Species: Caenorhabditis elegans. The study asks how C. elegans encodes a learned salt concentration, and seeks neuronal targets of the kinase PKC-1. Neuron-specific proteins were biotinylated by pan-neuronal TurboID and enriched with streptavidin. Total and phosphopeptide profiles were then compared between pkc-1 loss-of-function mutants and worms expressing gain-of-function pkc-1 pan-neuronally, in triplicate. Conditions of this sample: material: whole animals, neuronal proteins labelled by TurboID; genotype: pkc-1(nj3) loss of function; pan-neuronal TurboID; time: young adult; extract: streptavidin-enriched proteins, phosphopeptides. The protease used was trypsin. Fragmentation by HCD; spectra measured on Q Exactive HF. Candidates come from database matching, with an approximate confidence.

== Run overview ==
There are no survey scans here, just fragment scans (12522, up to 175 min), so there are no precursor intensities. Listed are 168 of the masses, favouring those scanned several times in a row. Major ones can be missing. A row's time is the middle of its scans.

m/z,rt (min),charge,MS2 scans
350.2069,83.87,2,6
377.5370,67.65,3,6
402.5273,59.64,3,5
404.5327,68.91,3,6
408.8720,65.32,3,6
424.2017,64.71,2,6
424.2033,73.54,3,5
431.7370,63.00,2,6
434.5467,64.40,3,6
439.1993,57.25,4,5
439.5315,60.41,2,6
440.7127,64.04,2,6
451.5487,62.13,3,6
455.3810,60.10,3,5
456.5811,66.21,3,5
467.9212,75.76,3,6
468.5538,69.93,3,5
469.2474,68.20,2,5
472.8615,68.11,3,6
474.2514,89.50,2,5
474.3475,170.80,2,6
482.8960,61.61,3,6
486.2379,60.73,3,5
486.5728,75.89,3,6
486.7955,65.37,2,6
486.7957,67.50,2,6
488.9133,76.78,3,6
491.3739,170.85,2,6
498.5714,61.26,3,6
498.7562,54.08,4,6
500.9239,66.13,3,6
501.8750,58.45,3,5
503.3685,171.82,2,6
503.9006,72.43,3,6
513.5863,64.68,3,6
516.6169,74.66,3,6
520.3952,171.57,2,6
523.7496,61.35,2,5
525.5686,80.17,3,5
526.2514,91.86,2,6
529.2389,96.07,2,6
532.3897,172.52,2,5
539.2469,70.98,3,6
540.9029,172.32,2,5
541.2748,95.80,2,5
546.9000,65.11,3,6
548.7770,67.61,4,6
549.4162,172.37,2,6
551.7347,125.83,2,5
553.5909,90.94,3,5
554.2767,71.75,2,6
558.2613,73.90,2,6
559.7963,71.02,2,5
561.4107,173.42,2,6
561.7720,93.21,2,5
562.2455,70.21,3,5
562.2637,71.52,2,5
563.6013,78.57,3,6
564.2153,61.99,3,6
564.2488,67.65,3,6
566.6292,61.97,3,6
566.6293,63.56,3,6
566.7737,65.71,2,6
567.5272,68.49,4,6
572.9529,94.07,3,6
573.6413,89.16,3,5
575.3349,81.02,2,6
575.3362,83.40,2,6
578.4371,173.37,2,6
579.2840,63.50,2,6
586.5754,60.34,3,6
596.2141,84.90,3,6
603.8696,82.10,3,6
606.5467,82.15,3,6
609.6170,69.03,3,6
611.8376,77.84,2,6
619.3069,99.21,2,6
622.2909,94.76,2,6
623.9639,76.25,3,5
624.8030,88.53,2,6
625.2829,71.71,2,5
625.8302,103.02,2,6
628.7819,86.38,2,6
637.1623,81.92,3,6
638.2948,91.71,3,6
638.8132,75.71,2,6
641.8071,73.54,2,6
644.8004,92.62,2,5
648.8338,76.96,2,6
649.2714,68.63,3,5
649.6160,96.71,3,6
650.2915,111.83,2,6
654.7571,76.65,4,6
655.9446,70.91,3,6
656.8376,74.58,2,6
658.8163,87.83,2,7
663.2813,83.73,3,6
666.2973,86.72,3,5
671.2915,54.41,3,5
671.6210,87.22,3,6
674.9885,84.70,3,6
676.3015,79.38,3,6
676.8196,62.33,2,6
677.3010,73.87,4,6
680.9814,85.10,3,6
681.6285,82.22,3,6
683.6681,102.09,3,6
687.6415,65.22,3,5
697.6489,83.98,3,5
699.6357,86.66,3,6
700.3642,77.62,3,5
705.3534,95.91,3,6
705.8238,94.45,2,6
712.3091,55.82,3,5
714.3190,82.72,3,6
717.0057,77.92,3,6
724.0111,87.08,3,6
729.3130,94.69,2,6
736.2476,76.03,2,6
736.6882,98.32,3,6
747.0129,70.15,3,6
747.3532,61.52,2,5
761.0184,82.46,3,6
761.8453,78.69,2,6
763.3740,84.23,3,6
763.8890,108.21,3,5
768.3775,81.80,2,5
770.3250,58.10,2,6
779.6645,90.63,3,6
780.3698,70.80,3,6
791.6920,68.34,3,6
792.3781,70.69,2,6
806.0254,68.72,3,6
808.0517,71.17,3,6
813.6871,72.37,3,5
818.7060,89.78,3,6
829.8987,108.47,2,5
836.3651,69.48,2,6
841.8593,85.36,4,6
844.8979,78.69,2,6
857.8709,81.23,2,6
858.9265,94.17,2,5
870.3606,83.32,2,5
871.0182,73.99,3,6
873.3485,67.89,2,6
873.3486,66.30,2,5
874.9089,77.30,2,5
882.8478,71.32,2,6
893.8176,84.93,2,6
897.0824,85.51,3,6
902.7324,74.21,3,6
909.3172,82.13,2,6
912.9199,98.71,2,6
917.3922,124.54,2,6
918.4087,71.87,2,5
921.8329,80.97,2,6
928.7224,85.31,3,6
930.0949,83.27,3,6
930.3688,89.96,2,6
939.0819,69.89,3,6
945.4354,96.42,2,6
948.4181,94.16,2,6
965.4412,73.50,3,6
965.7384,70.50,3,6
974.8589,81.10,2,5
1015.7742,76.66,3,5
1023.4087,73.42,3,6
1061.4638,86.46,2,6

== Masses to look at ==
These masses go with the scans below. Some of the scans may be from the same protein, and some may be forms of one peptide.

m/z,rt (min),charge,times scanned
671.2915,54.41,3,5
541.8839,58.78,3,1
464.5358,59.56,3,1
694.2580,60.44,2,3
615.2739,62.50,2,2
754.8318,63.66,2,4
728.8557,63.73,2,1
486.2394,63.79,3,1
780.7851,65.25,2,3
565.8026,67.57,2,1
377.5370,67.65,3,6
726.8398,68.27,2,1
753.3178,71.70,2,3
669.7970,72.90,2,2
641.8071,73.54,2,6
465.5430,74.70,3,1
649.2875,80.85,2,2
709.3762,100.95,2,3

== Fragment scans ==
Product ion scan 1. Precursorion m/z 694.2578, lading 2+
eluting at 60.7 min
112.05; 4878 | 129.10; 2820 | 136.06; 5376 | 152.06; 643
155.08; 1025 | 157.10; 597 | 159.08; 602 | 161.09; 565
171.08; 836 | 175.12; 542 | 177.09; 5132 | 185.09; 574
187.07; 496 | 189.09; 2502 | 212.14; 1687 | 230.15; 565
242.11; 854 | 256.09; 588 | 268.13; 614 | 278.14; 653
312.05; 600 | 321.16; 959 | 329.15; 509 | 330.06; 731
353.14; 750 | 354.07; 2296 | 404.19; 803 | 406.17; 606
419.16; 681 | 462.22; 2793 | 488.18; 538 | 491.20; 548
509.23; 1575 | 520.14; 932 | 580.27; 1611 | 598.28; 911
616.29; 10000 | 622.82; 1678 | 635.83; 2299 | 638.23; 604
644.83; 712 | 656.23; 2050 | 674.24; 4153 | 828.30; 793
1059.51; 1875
What each peak is: 177.09 [y2], 278.14 [y3], 462.22 [y5], 616.29 [y7], 187.07 [b2], 354.07 [b3], 598.28 [y7-H2O], 256.09 [b3-H3PO4], 353.14 [b4-H3PO4], 520.14 [b5-H2O], 674.24 [b7-H3PO4], 159.08 [a2], 155.08 [internal-PG], 157.10 [internal-PS-CO], 161.09 [internal-ST-CO], 171.08 [internal-ST-H2O], 185.09 [internal-PS], 189.09 [internal-ST], 242.11 [internal-GPS], 419.16 [internal-PSSM(ox)]
Putative peptide: ADS(ph)PSSM(ox)PGPSTSA (0.98)

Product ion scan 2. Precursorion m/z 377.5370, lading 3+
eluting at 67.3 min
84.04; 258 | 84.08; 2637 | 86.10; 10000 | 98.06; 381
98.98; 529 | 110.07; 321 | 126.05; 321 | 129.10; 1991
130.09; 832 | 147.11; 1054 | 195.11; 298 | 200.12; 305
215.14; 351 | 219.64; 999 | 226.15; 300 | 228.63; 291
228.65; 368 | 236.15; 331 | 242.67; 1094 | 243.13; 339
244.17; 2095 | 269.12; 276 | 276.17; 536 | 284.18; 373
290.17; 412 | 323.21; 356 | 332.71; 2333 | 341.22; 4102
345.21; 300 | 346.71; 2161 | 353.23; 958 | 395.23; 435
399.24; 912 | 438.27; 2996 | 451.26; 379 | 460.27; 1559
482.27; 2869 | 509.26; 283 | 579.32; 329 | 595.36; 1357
What each peak is: 147.11 [y1], 244.17 [y2], 341.22 [y3], 438.27 [y4], 219.64 [y4++], 509.26 [y8++], 243.13 [b2], 399.24 [b3], 200.12 [b3++], 129.10 [y1-H2O], 130.09 [y1-NH3], 226.15 [y2-H2O], 323.21 [y3-H2O], 460.27 [y8-H3PO4++], 595.36 [b5-H3PO4], 346.71 [b6-H3PO4++], 395.23 [b7-H3PO4++], 215.14 [a2], 195.11 [internal-PP], 84.04 [Imm-E-H2O], 84.08 [Imm-K-NH3], 86.10 [Imm-L/I]
Putative peptide: LERLT(ph)PPPK (0.99)

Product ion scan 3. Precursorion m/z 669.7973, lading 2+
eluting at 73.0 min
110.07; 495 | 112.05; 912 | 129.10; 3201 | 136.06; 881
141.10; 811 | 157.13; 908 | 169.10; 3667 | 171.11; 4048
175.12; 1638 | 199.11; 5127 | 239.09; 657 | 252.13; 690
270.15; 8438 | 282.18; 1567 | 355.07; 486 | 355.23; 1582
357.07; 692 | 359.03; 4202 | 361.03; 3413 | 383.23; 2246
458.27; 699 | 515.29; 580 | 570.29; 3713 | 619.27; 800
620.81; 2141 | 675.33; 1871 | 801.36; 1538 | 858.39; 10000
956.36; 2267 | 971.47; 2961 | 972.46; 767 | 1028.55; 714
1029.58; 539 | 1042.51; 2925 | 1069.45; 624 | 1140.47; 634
What each peak is: 175.12 [y1], 458.27 [y4], 515.29 [y5], 675.33 [y6], 956.36 [y9], 1069.45 [y10], 1140.47 [y11], 619.27 [y12++], 199.11 [b2], 270.15 [b3], 383.23 [b4], 801.36 [y8-H3PO4], 858.39 [y9-H3PO4], 971.47 [y10-H3PO4], 1042.51 [y11-H3PO4], 570.29 [y12-H3PO4++], 252.13 [b3-H2O], 171.11 [a2], 355.23 [a4], 620.81 [parent-H3PO4++], 141.10 [internal-PA-CO], 169.10 [internal-PA], 282.18 [internal-PAL]
Putative peptide: TPALGGS(ph)C(cam)GPSVR (0.99)

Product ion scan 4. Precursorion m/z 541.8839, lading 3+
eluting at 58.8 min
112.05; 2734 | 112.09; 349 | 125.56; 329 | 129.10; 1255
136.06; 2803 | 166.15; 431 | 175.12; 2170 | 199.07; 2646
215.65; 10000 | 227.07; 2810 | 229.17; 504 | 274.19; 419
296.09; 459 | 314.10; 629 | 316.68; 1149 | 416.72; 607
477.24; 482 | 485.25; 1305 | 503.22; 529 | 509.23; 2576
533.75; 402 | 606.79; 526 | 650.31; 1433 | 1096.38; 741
What each peak is: 175.12 [y1], 215.65 [y3++], 316.68 [y5++], 416.72 [y7++], 485.25 [y8++], 606.79 [y10++], 650.31 [y11++], 533.75 [y9-NH3++], 227.07 [b2-H3PO4], 314.10 [b3-H3PO4], 1096.38 [b10-H3PO4], 509.23 [parent-H3PO4+++], 112.09 [Imm-R-NH3]
Putative peptide: (ac)-S(ph)DSENHAESDVRR (0.98)

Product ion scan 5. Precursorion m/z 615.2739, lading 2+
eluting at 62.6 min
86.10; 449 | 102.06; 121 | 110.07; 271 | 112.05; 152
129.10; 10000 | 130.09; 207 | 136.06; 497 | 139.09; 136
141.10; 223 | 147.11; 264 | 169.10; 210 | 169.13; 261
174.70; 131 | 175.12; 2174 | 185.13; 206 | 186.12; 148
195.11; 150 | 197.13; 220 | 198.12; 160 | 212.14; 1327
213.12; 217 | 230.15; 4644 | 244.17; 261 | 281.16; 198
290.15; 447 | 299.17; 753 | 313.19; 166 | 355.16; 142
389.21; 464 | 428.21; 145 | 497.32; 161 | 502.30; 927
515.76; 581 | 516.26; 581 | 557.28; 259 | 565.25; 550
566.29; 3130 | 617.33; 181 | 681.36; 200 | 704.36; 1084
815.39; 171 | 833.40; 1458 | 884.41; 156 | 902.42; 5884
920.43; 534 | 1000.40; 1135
What each peak is: 175.12 [y1], 290.15 [y2], 389.21 [y3], 502.30 [y4], 617.33 [y5], 704.36 [y6], 833.40 [y7], 1000.40 [y8], 230.15 [b2], 815.39 [y7-H2O], 902.42 [y8-H3PO4], 515.76 [y9-H3PO4++], 212.14 [b2-H2O], 213.12 [b2-NH3], 299.17 [b3-H3PO4], 428.21 [b4-H3PO4], 566.29 [parent-H3PO4++], 86.10 [Imm-L/I], 102.06 [Imm-E], 516.26 [y9-H3PO4++ isotope]
Putative peptide: TKS(ph)ESDLVDR (0.99)

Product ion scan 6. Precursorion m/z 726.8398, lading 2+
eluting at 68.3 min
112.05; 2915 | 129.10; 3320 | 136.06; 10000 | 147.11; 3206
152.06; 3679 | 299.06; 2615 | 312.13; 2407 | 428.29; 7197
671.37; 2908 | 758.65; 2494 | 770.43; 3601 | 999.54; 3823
What each peak is: 147.11 [y1], 428.29 [y4], 671.37 [y6], 770.43 [y7], 999.54 [y9], 129.10 [y1-H2O]
Putative peptide: TS(ph)NATQVDQPLAK (0.60); else T(ph)SNATQVDQPLAK (0.25)
Localization is not certain.

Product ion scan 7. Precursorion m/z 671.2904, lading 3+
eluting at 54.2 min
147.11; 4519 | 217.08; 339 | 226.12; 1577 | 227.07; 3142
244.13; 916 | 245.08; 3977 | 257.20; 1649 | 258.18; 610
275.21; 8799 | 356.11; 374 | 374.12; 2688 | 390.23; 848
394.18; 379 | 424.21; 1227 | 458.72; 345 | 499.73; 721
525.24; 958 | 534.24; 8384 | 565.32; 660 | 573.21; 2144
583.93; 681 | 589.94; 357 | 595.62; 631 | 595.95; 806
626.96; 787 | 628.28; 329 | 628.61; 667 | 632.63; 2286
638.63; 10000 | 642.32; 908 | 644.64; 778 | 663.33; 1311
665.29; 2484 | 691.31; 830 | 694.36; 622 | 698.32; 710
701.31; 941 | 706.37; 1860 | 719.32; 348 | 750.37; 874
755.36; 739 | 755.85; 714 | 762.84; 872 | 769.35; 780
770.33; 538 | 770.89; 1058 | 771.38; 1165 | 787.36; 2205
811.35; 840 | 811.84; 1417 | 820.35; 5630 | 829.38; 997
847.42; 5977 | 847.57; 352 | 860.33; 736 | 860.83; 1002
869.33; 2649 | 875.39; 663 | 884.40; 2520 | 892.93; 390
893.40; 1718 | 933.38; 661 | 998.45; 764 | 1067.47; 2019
What each peak is: 147.11 [y1], 275.21 [y2], 390.23 [y3], 663.33 [y6], 750.37 [y7], 847.42 [y8], 424.21 [y8++], 691.31 [y12++], 755.36 [y13++], 589.94 [y15+++], 628.28 [y16+++], 245.08 [b2], 374.12 [b3], 787.36 [b6], 394.18 [b6++], 998.45 [b8], 499.73 [b8++], 869.33 [b15++], 933.38 [b16++], 257.20 [y2-H2O], 258.18 [y2-NH3], 458.72 [y9-H3PO4++], 642.32 [y12-H3PO4++], 706.37 [y13-H3PO4++], 770.89 [y14-H3PO4++], 875.39 [y15-H2O++], 892.93 [y16-H3PO4++], 227.07 [b2-H2O], 356.11 [b3-H2O], 769.35 [b6-H2O], 770.33 [b6-NH3], 1067.47 [b9-H3PO4], 534.24 [b9-H3PO4++], 698.32 [b13-H3PO4++], 820.35 [b15-H3PO4++], 860.33 [b15-H2O++], 860.83 [b15-NH3++], 217.08 [a2], 638.63 [parent-H3PO4+++], 665.29 [parent-H2O+++], 244.13 [internal-DK], 573.21 [internal-PSGSED], 628.61 [y16+++ isotope]
Putative peptide: (ac)-SDEEKRPNS(ph)PSGSEDKK (0.99)

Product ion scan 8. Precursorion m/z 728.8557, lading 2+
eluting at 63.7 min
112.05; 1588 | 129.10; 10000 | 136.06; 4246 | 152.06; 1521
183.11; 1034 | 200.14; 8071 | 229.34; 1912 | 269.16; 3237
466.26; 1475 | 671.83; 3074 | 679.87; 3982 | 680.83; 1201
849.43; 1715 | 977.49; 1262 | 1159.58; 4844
What each peak is: 849.43 [y9], 977.49 [y10], 200.14 [b2], 129.10 [y1-H2O], 1159.58 [y12-H3PO4], 183.11 [b2-NH3], 269.16 [b3-H3PO4], 679.87 [parent-H3PO4++]
Putative peptide: AKS(ph)IQGTVTSGAEK (0.90)

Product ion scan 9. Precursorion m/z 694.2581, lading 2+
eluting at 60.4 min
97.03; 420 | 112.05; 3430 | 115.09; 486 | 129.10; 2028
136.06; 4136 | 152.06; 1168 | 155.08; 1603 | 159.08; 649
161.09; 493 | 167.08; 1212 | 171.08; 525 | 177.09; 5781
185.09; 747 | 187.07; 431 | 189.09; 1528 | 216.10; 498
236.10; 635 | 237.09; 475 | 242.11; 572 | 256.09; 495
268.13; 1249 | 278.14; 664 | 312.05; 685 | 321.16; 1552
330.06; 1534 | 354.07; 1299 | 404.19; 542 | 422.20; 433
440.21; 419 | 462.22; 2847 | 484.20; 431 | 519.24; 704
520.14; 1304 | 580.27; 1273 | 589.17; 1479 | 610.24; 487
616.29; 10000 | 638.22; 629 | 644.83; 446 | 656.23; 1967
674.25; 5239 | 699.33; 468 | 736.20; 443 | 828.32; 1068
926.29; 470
The same precursor as scan 1 and at about the same time. Shared peaks include that scan's b2, b3, y2, y3, y5 and y7.
What each peak is: 177.09 [y2], 278.14 [y3], 462.22 [y5], 519.24 [y6], 616.29 [y7], 187.07 [b2], 354.07 [b3], 926.29 [b9], 699.33 [y8-CH4SO], 256.09 [b3-H3PO4], 520.14 [b5-H2O], 674.25 [b7-H3PO4], 828.32 [b9-H3PO4], 159.08 [a2], 155.08 [internal-PG], 161.09 [internal-ST-CO], 167.08 [internal-PS-H2O], 171.08 [internal-ST-H2O], 185.09 [internal-PS], 189.09 [internal-ST], 242.11 [internal-GPS], 440.21 [internal-PGPST]
Putative peptide: ADS(ph)PSSM(ox)PGPSTSA (0.95)

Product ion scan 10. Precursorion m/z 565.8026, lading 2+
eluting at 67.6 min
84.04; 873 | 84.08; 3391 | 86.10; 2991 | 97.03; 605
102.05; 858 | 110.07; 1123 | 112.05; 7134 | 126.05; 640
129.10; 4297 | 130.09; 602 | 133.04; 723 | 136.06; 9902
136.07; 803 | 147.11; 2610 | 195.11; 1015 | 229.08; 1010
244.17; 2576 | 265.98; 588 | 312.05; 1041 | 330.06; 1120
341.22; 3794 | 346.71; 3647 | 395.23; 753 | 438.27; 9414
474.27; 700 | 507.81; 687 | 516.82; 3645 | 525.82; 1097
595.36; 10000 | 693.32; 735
The same neutral mass as scan 2, in a different charge state and at about the same time. Shared peaks include that scan's y1, y2, y3 and y4.
What each peak is: 147.11 [y1], 244.17 [y2], 341.22 [y3], 438.27 [y4], 693.32 [b5], 129.10 [y1-H2O], 130.09 [y1-NH3], 595.36 [b5-H3PO4], 346.71 [b6-H3PO4++], 395.23 [b7-H3PO4++], 516.82 [parent-H3PO4++], 195.11 [internal-PP], 84.04 [Imm-E-H2O], 84.08 [Imm-K-NH3], 86.10 [Imm-L/I], 102.05 [Imm-E]
Putative peptide: LERLT(ph)PPPK (0.99)

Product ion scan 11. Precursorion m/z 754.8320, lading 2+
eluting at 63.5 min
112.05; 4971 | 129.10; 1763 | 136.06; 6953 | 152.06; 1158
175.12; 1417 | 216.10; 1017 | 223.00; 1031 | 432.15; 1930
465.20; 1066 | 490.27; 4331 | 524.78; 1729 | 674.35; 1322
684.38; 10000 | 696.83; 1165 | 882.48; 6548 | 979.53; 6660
What each peak is: 175.12 [y1], 684.38 [y6], 882.48 [y8], 979.53 [y9], 490.27 [y9++], 216.10 [b3], 524.78 [y10-H3PO4++], 432.15 [b5-H3PO4]
Putative peptide: ASGM(ox)S(ph)PPTPAQNVR (0.90)

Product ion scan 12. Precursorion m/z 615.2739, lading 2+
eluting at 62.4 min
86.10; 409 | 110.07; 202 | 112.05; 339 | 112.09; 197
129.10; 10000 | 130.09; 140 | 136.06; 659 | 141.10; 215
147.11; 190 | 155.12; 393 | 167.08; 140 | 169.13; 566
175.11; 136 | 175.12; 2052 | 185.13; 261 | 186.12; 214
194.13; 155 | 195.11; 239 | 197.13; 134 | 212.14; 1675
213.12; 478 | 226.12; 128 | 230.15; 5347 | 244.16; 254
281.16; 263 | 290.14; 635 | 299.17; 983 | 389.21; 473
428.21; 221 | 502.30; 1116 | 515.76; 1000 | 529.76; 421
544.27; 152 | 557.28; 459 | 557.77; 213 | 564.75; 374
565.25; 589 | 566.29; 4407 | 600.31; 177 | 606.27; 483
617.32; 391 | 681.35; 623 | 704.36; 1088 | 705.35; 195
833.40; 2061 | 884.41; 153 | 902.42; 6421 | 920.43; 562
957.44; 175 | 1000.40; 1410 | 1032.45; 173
The same precursor as scan 5 and at about the same time. The peaks in common include scan 5's y1, y2, y3, y4, y5, y6, y7 and y8.
What each peak is: 175.12 [y1], 290.14 [y2], 389.21 [y3], 502.30 [y4], 617.32 [y5], 704.36 [y6], 833.40 [y7], 1000.40 [y8], 564.75 [y9++], 230.15 [b2], 902.42 [y8-H3PO4], 515.76 [y9-H3PO4++], 212.14 [b2-H2O], 213.12 [b2-NH3], 299.17 [b3-H3PO4], 428.21 [b4-H3PO4], 957.44 [b9-H3PO4], 566.29 [parent-H3PO4++], 606.27 [parent-H2O++], 86.10 [Imm-L/I], 112.09 [Imm-R-NH3]
Putative peptide: TKS(ph)ESDLVDR (0.99)

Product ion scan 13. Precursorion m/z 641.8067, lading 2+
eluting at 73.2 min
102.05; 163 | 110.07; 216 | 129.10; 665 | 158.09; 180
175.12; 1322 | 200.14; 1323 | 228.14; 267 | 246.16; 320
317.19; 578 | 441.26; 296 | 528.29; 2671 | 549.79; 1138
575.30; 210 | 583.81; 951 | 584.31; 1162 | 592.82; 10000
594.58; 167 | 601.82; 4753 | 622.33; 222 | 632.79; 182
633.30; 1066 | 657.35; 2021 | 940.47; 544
What each peak is: 175.12 [y1], 246.16 [y2], 317.19 [y3], 528.29 [y5], 228.14 [b2], 441.26 [b4], 158.09 [y1-NH3], 657.35 [b6-H3PO4], 200.14 [a2], 592.82 [parent-H3PO4++], 633.30 [parent-NH3++]
Putative peptide: NIGRFS(ph)PNAAR (0.99)

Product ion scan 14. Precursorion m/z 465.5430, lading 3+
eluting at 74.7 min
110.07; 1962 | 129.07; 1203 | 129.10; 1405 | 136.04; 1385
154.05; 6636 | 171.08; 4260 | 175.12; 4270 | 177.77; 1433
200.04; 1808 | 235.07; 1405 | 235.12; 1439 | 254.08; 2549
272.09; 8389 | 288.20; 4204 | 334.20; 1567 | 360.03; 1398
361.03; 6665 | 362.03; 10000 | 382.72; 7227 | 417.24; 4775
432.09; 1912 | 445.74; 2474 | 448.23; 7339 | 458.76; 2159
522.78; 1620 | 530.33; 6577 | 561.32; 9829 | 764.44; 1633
What each peak is: 175.12 [y1], 288.20 [y2], 417.24 [y3], 530.33 [y4], 334.20 [y5++], 764.44 [y6], 382.72 [y6++], 235.07 [b2], 171.08 [b2-CH4SO], 110.07 [Imm-H]
Putative peptide: SM(ox)QTS(ph)PHLELR (0.65); else SM(ox)QT(ph)SPHLELR (0.25); else S(ph)M(ox)QTSPHLELR (0.10)
Localization is not certain.

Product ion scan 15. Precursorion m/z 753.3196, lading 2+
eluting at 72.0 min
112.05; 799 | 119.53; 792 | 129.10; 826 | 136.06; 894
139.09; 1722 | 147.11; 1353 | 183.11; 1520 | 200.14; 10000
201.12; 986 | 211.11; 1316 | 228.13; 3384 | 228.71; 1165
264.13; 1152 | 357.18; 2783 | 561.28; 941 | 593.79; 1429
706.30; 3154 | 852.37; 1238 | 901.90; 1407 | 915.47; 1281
What each peak is: -
Putative peptide: not identified

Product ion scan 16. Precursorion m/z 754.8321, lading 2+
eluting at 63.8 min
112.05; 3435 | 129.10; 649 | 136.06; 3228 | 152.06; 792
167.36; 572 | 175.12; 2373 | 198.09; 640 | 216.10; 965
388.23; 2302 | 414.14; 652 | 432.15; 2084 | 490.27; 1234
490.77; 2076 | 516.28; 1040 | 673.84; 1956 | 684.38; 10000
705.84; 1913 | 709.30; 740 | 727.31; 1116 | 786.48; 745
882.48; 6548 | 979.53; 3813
Same precursor as scan 11 and at about the same time. The peaks in common include that scan's b3, y1, y6, y8, y9 and y9++.
What each peak is: 175.12 [y1], 388.23 [y3], 516.28 [y4], 684.38 [y6], 882.48 [y8], 979.53 [y9], 490.27 [y9++], 216.10 [b3], 198.09 [b3-H2O], 432.15 [b5-H3PO4], 727.31 [b8-H3PO4], 705.84 [parent-H3PO4++]
Putative peptide: ASGM(ox)S(ph)PPTPAQNVR (0.90); else AS(ph)GM(ox)SPPTPAQNVR (0.05)
Localization is not certain.

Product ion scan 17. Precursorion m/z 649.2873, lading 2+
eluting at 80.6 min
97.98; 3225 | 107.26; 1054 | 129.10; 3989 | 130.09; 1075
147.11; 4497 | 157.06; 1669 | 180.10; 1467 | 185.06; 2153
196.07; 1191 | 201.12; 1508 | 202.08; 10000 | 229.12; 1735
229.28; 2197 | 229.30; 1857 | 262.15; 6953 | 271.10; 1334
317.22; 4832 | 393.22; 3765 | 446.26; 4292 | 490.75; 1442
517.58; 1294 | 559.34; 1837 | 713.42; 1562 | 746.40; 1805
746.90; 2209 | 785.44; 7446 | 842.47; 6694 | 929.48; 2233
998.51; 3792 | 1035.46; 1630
What each peak is: 147.11 [y1], 317.22 [y3], 446.26 [y4], 559.34 [y5], 785.44 [y7], 393.22 [y7++], 842.47 [y8], 929.48 [y9], 202.08 [b2], 129.10 [y1-H2O], 130.09 [y1-NH3], 998.51 [y10-H3PO4], 185.06 [b2-NH3], 271.10 [b3-H3PO4]
Putative peptide: SNS(ph)SGPEIEGLK (0.95)

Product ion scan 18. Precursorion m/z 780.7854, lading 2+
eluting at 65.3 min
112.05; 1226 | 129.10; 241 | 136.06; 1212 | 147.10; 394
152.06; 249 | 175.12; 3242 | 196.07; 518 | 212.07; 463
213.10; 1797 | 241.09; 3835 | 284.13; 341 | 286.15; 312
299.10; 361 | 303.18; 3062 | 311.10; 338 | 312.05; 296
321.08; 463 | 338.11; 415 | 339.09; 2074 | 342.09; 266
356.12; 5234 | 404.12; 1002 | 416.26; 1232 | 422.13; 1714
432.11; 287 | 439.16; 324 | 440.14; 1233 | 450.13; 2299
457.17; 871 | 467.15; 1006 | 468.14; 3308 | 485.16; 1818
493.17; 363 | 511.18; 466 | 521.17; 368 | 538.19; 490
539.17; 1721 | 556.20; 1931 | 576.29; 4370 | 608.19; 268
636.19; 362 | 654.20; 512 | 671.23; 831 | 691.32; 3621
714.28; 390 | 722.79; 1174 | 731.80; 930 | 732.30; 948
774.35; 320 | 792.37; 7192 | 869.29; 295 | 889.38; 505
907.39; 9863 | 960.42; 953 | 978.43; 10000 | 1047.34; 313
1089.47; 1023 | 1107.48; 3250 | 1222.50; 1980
What each peak is: 175.12 [y1], 303.18 [y2], 416.26 [y3], 576.29 [y4], 691.32 [y5], 792.37 [y6], 907.39 [y7], 978.43 [y8], 1107.48 [y9], 1222.50 [y10], 286.15 [y2-NH3], 889.38 [y7-H2O], 960.42 [y8-H2O], 1089.47 [y9-H2O], 241.09 [b3-H3PO4], 356.12 [b4-H3PO4], 485.16 [b5-H3PO4], 556.20 [b6-H3PO4], 671.23 [b7-H3PO4], 1047.34 [b10-H3PO4], 731.80 [parent-H3PO4++], 732.30 [parent-H3PO4++ isotope]
Putative peptide: GS(ph)NDEADTDC(cam)LQR (0.99)

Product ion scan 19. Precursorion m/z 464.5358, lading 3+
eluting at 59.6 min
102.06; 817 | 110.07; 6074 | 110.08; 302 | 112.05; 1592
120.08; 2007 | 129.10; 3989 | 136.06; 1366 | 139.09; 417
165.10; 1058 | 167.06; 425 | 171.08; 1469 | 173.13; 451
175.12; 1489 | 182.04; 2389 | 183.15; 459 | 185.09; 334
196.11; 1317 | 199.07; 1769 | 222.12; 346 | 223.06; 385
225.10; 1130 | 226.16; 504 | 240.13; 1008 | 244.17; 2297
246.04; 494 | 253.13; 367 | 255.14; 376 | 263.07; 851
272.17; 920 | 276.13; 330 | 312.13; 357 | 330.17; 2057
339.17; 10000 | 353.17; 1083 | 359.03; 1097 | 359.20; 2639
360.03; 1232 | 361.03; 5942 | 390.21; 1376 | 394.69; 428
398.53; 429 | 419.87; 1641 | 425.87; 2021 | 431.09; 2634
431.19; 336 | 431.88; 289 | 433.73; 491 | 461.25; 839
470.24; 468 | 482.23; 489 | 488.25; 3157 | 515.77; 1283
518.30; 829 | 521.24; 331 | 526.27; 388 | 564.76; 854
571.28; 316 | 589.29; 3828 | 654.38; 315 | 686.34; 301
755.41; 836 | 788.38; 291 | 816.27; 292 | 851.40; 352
What each peak is: 175.12 [y1], 272.17 [y2], 359.20 [y3], 488.25 [y4], 589.29 [y5], 225.10 [b2], 312.13 [b3], 482.23 [b5], 255.14 [y2-NH3], 470.24 [y4-H2O], 571.28 [y5-H2O], 521.24 [b6-H2O], 353.17 [b8-H3PO4++], 431.88 [parent-H3PO4+++], 102.06 [Imm-E], 110.07 [Imm-H]
Putative peptide: HSSLGGS(ph)PTESPR (0.99)

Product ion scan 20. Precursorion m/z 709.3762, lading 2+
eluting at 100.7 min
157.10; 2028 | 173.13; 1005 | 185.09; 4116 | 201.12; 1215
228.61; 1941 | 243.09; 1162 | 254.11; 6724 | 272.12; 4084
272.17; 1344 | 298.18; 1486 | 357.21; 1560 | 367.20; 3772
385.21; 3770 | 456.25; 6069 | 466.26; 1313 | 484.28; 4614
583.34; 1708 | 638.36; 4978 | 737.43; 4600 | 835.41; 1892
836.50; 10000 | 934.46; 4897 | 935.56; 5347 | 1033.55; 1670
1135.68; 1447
What each peak is: 272.17 [y2], 456.25 [y4], 835.41 [y7], 934.46 [y8], 1033.55 [y9], 185.09 [b2], 272.12 [b3], 385.21 [b4], 484.28 [b5], 583.34 [b6], 638.36 [y6-H3PO4], 737.43 [y7-H3PO4], 836.50 [y8-H3PO4], 935.56 [y9-H3PO4], 1135.68 [y11-H3PO4], 254.11 [b3-H2O], 367.20 [b4-H2O], 466.26 [b5-H2O], 157.10 [a2], 357.21 [a4], 173.13 [internal-SL-CO], 201.12 [internal-SL], 298.18 [internal-PSL]
Putative peptide: SPSLVVVIS(ph)PSPR (0.98)

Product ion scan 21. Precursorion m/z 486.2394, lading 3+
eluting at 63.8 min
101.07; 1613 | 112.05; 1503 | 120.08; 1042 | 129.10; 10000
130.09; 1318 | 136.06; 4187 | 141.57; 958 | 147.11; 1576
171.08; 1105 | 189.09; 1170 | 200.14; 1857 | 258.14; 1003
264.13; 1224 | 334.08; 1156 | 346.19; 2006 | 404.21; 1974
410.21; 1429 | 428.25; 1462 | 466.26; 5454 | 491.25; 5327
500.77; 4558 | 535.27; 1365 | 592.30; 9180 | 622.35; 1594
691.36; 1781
What each peak is: 147.11 [y1], 404.21 [y4], 491.25 [y5], 592.30 [y6], 691.36 [y7], 346.19 [y7++], 200.14 [b2], 129.10 [y1-H2O], 130.09 [y1-NH3], 258.14 [y2-H2O], 101.07 [Imm-Q]
Putative peptide: AKS(ph)IQGTVTSGAEK (0.75); else AKSIQGT(ph)VTSGAEK (0.15)
Localization is not certain.

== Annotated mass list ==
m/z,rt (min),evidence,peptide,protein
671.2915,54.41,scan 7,(ac)-SDEEKRPNS(ph)PSGSEDKK,T-complex protein 11-like protein 1 (G5ECL1)
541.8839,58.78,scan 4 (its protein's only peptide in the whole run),(ac)-S(ph)DSENHAESDVRR,pola-1 (rests on one peptide)
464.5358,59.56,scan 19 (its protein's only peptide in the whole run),HSSLGGS(ph)PTESPR,sad-1 (rests on one peptide)
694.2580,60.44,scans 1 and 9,ADS(ph)PSSM(ox)PGPSTSA,T-complex protein 11-like protein 1 (G5ECL1)
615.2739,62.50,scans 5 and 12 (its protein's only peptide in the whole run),TKS(ph)ESDLVDR,athp-1 (rests on one peptide)
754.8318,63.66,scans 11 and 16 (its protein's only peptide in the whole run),ASGM(ox)S(ph)PPTPAQNVR (site uncertain),ceh-38 (rests on one peptide)
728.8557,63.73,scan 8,AKS(ph)IQGTVTSGAEK,lmd-3
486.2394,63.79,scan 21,AKS(ph)IQGTVTSGAEK (site uncertain),lmd-3
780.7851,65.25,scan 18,GS(ph)NDEADTDC(cam)LQR,lmd-3
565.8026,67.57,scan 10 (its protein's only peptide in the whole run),LERLT(ph)PPPK,twk-49 (rests on one peptide)
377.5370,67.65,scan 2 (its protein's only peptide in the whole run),LERLT(ph)PPPK,twk-49 (rests on one peptide)
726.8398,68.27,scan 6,TS(ph)NATQVDQPLAK (site uncertain),acy-1
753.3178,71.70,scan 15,unassigned,-
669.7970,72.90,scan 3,TPALGGS(ph)C(cam)GPSVR,acy-1
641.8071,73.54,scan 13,NIGRFS(ph)PNAAR,lmd-3
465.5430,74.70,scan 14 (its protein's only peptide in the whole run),SM(ox)QTS(ph)PHLELR (site uncertain),acc-1 (rests on one peptide)
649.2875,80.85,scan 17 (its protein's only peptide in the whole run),SNS(ph)SGPEIEGLK,rhgf-2 (rests on one peptide)
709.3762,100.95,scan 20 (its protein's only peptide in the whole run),SPSLVVVIS(ph)PSPR,spch-1 (rests on one peptide)

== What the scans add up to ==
- Scans 1, 7 and 9: 2 peptides of T-complex protein 11-like protein 1 (CELE_M05D6.2, G5ECL1). These scans cover residues 2-18 and 508-521 of its 521 residues.
- Scans 3 and 6: 2 peptides of adenylate cyclase (acy-1, Q19523). These scans cover residues 9-21 and 287-299 of its 1253 residues.
- Scans 8, 13, 18 and 21: 3 peptides of Oxidation resistance protein 1 (lmd-3, H2L003). These scans cover residues 128-140, 335-345 and 359-372 of its 840 residues.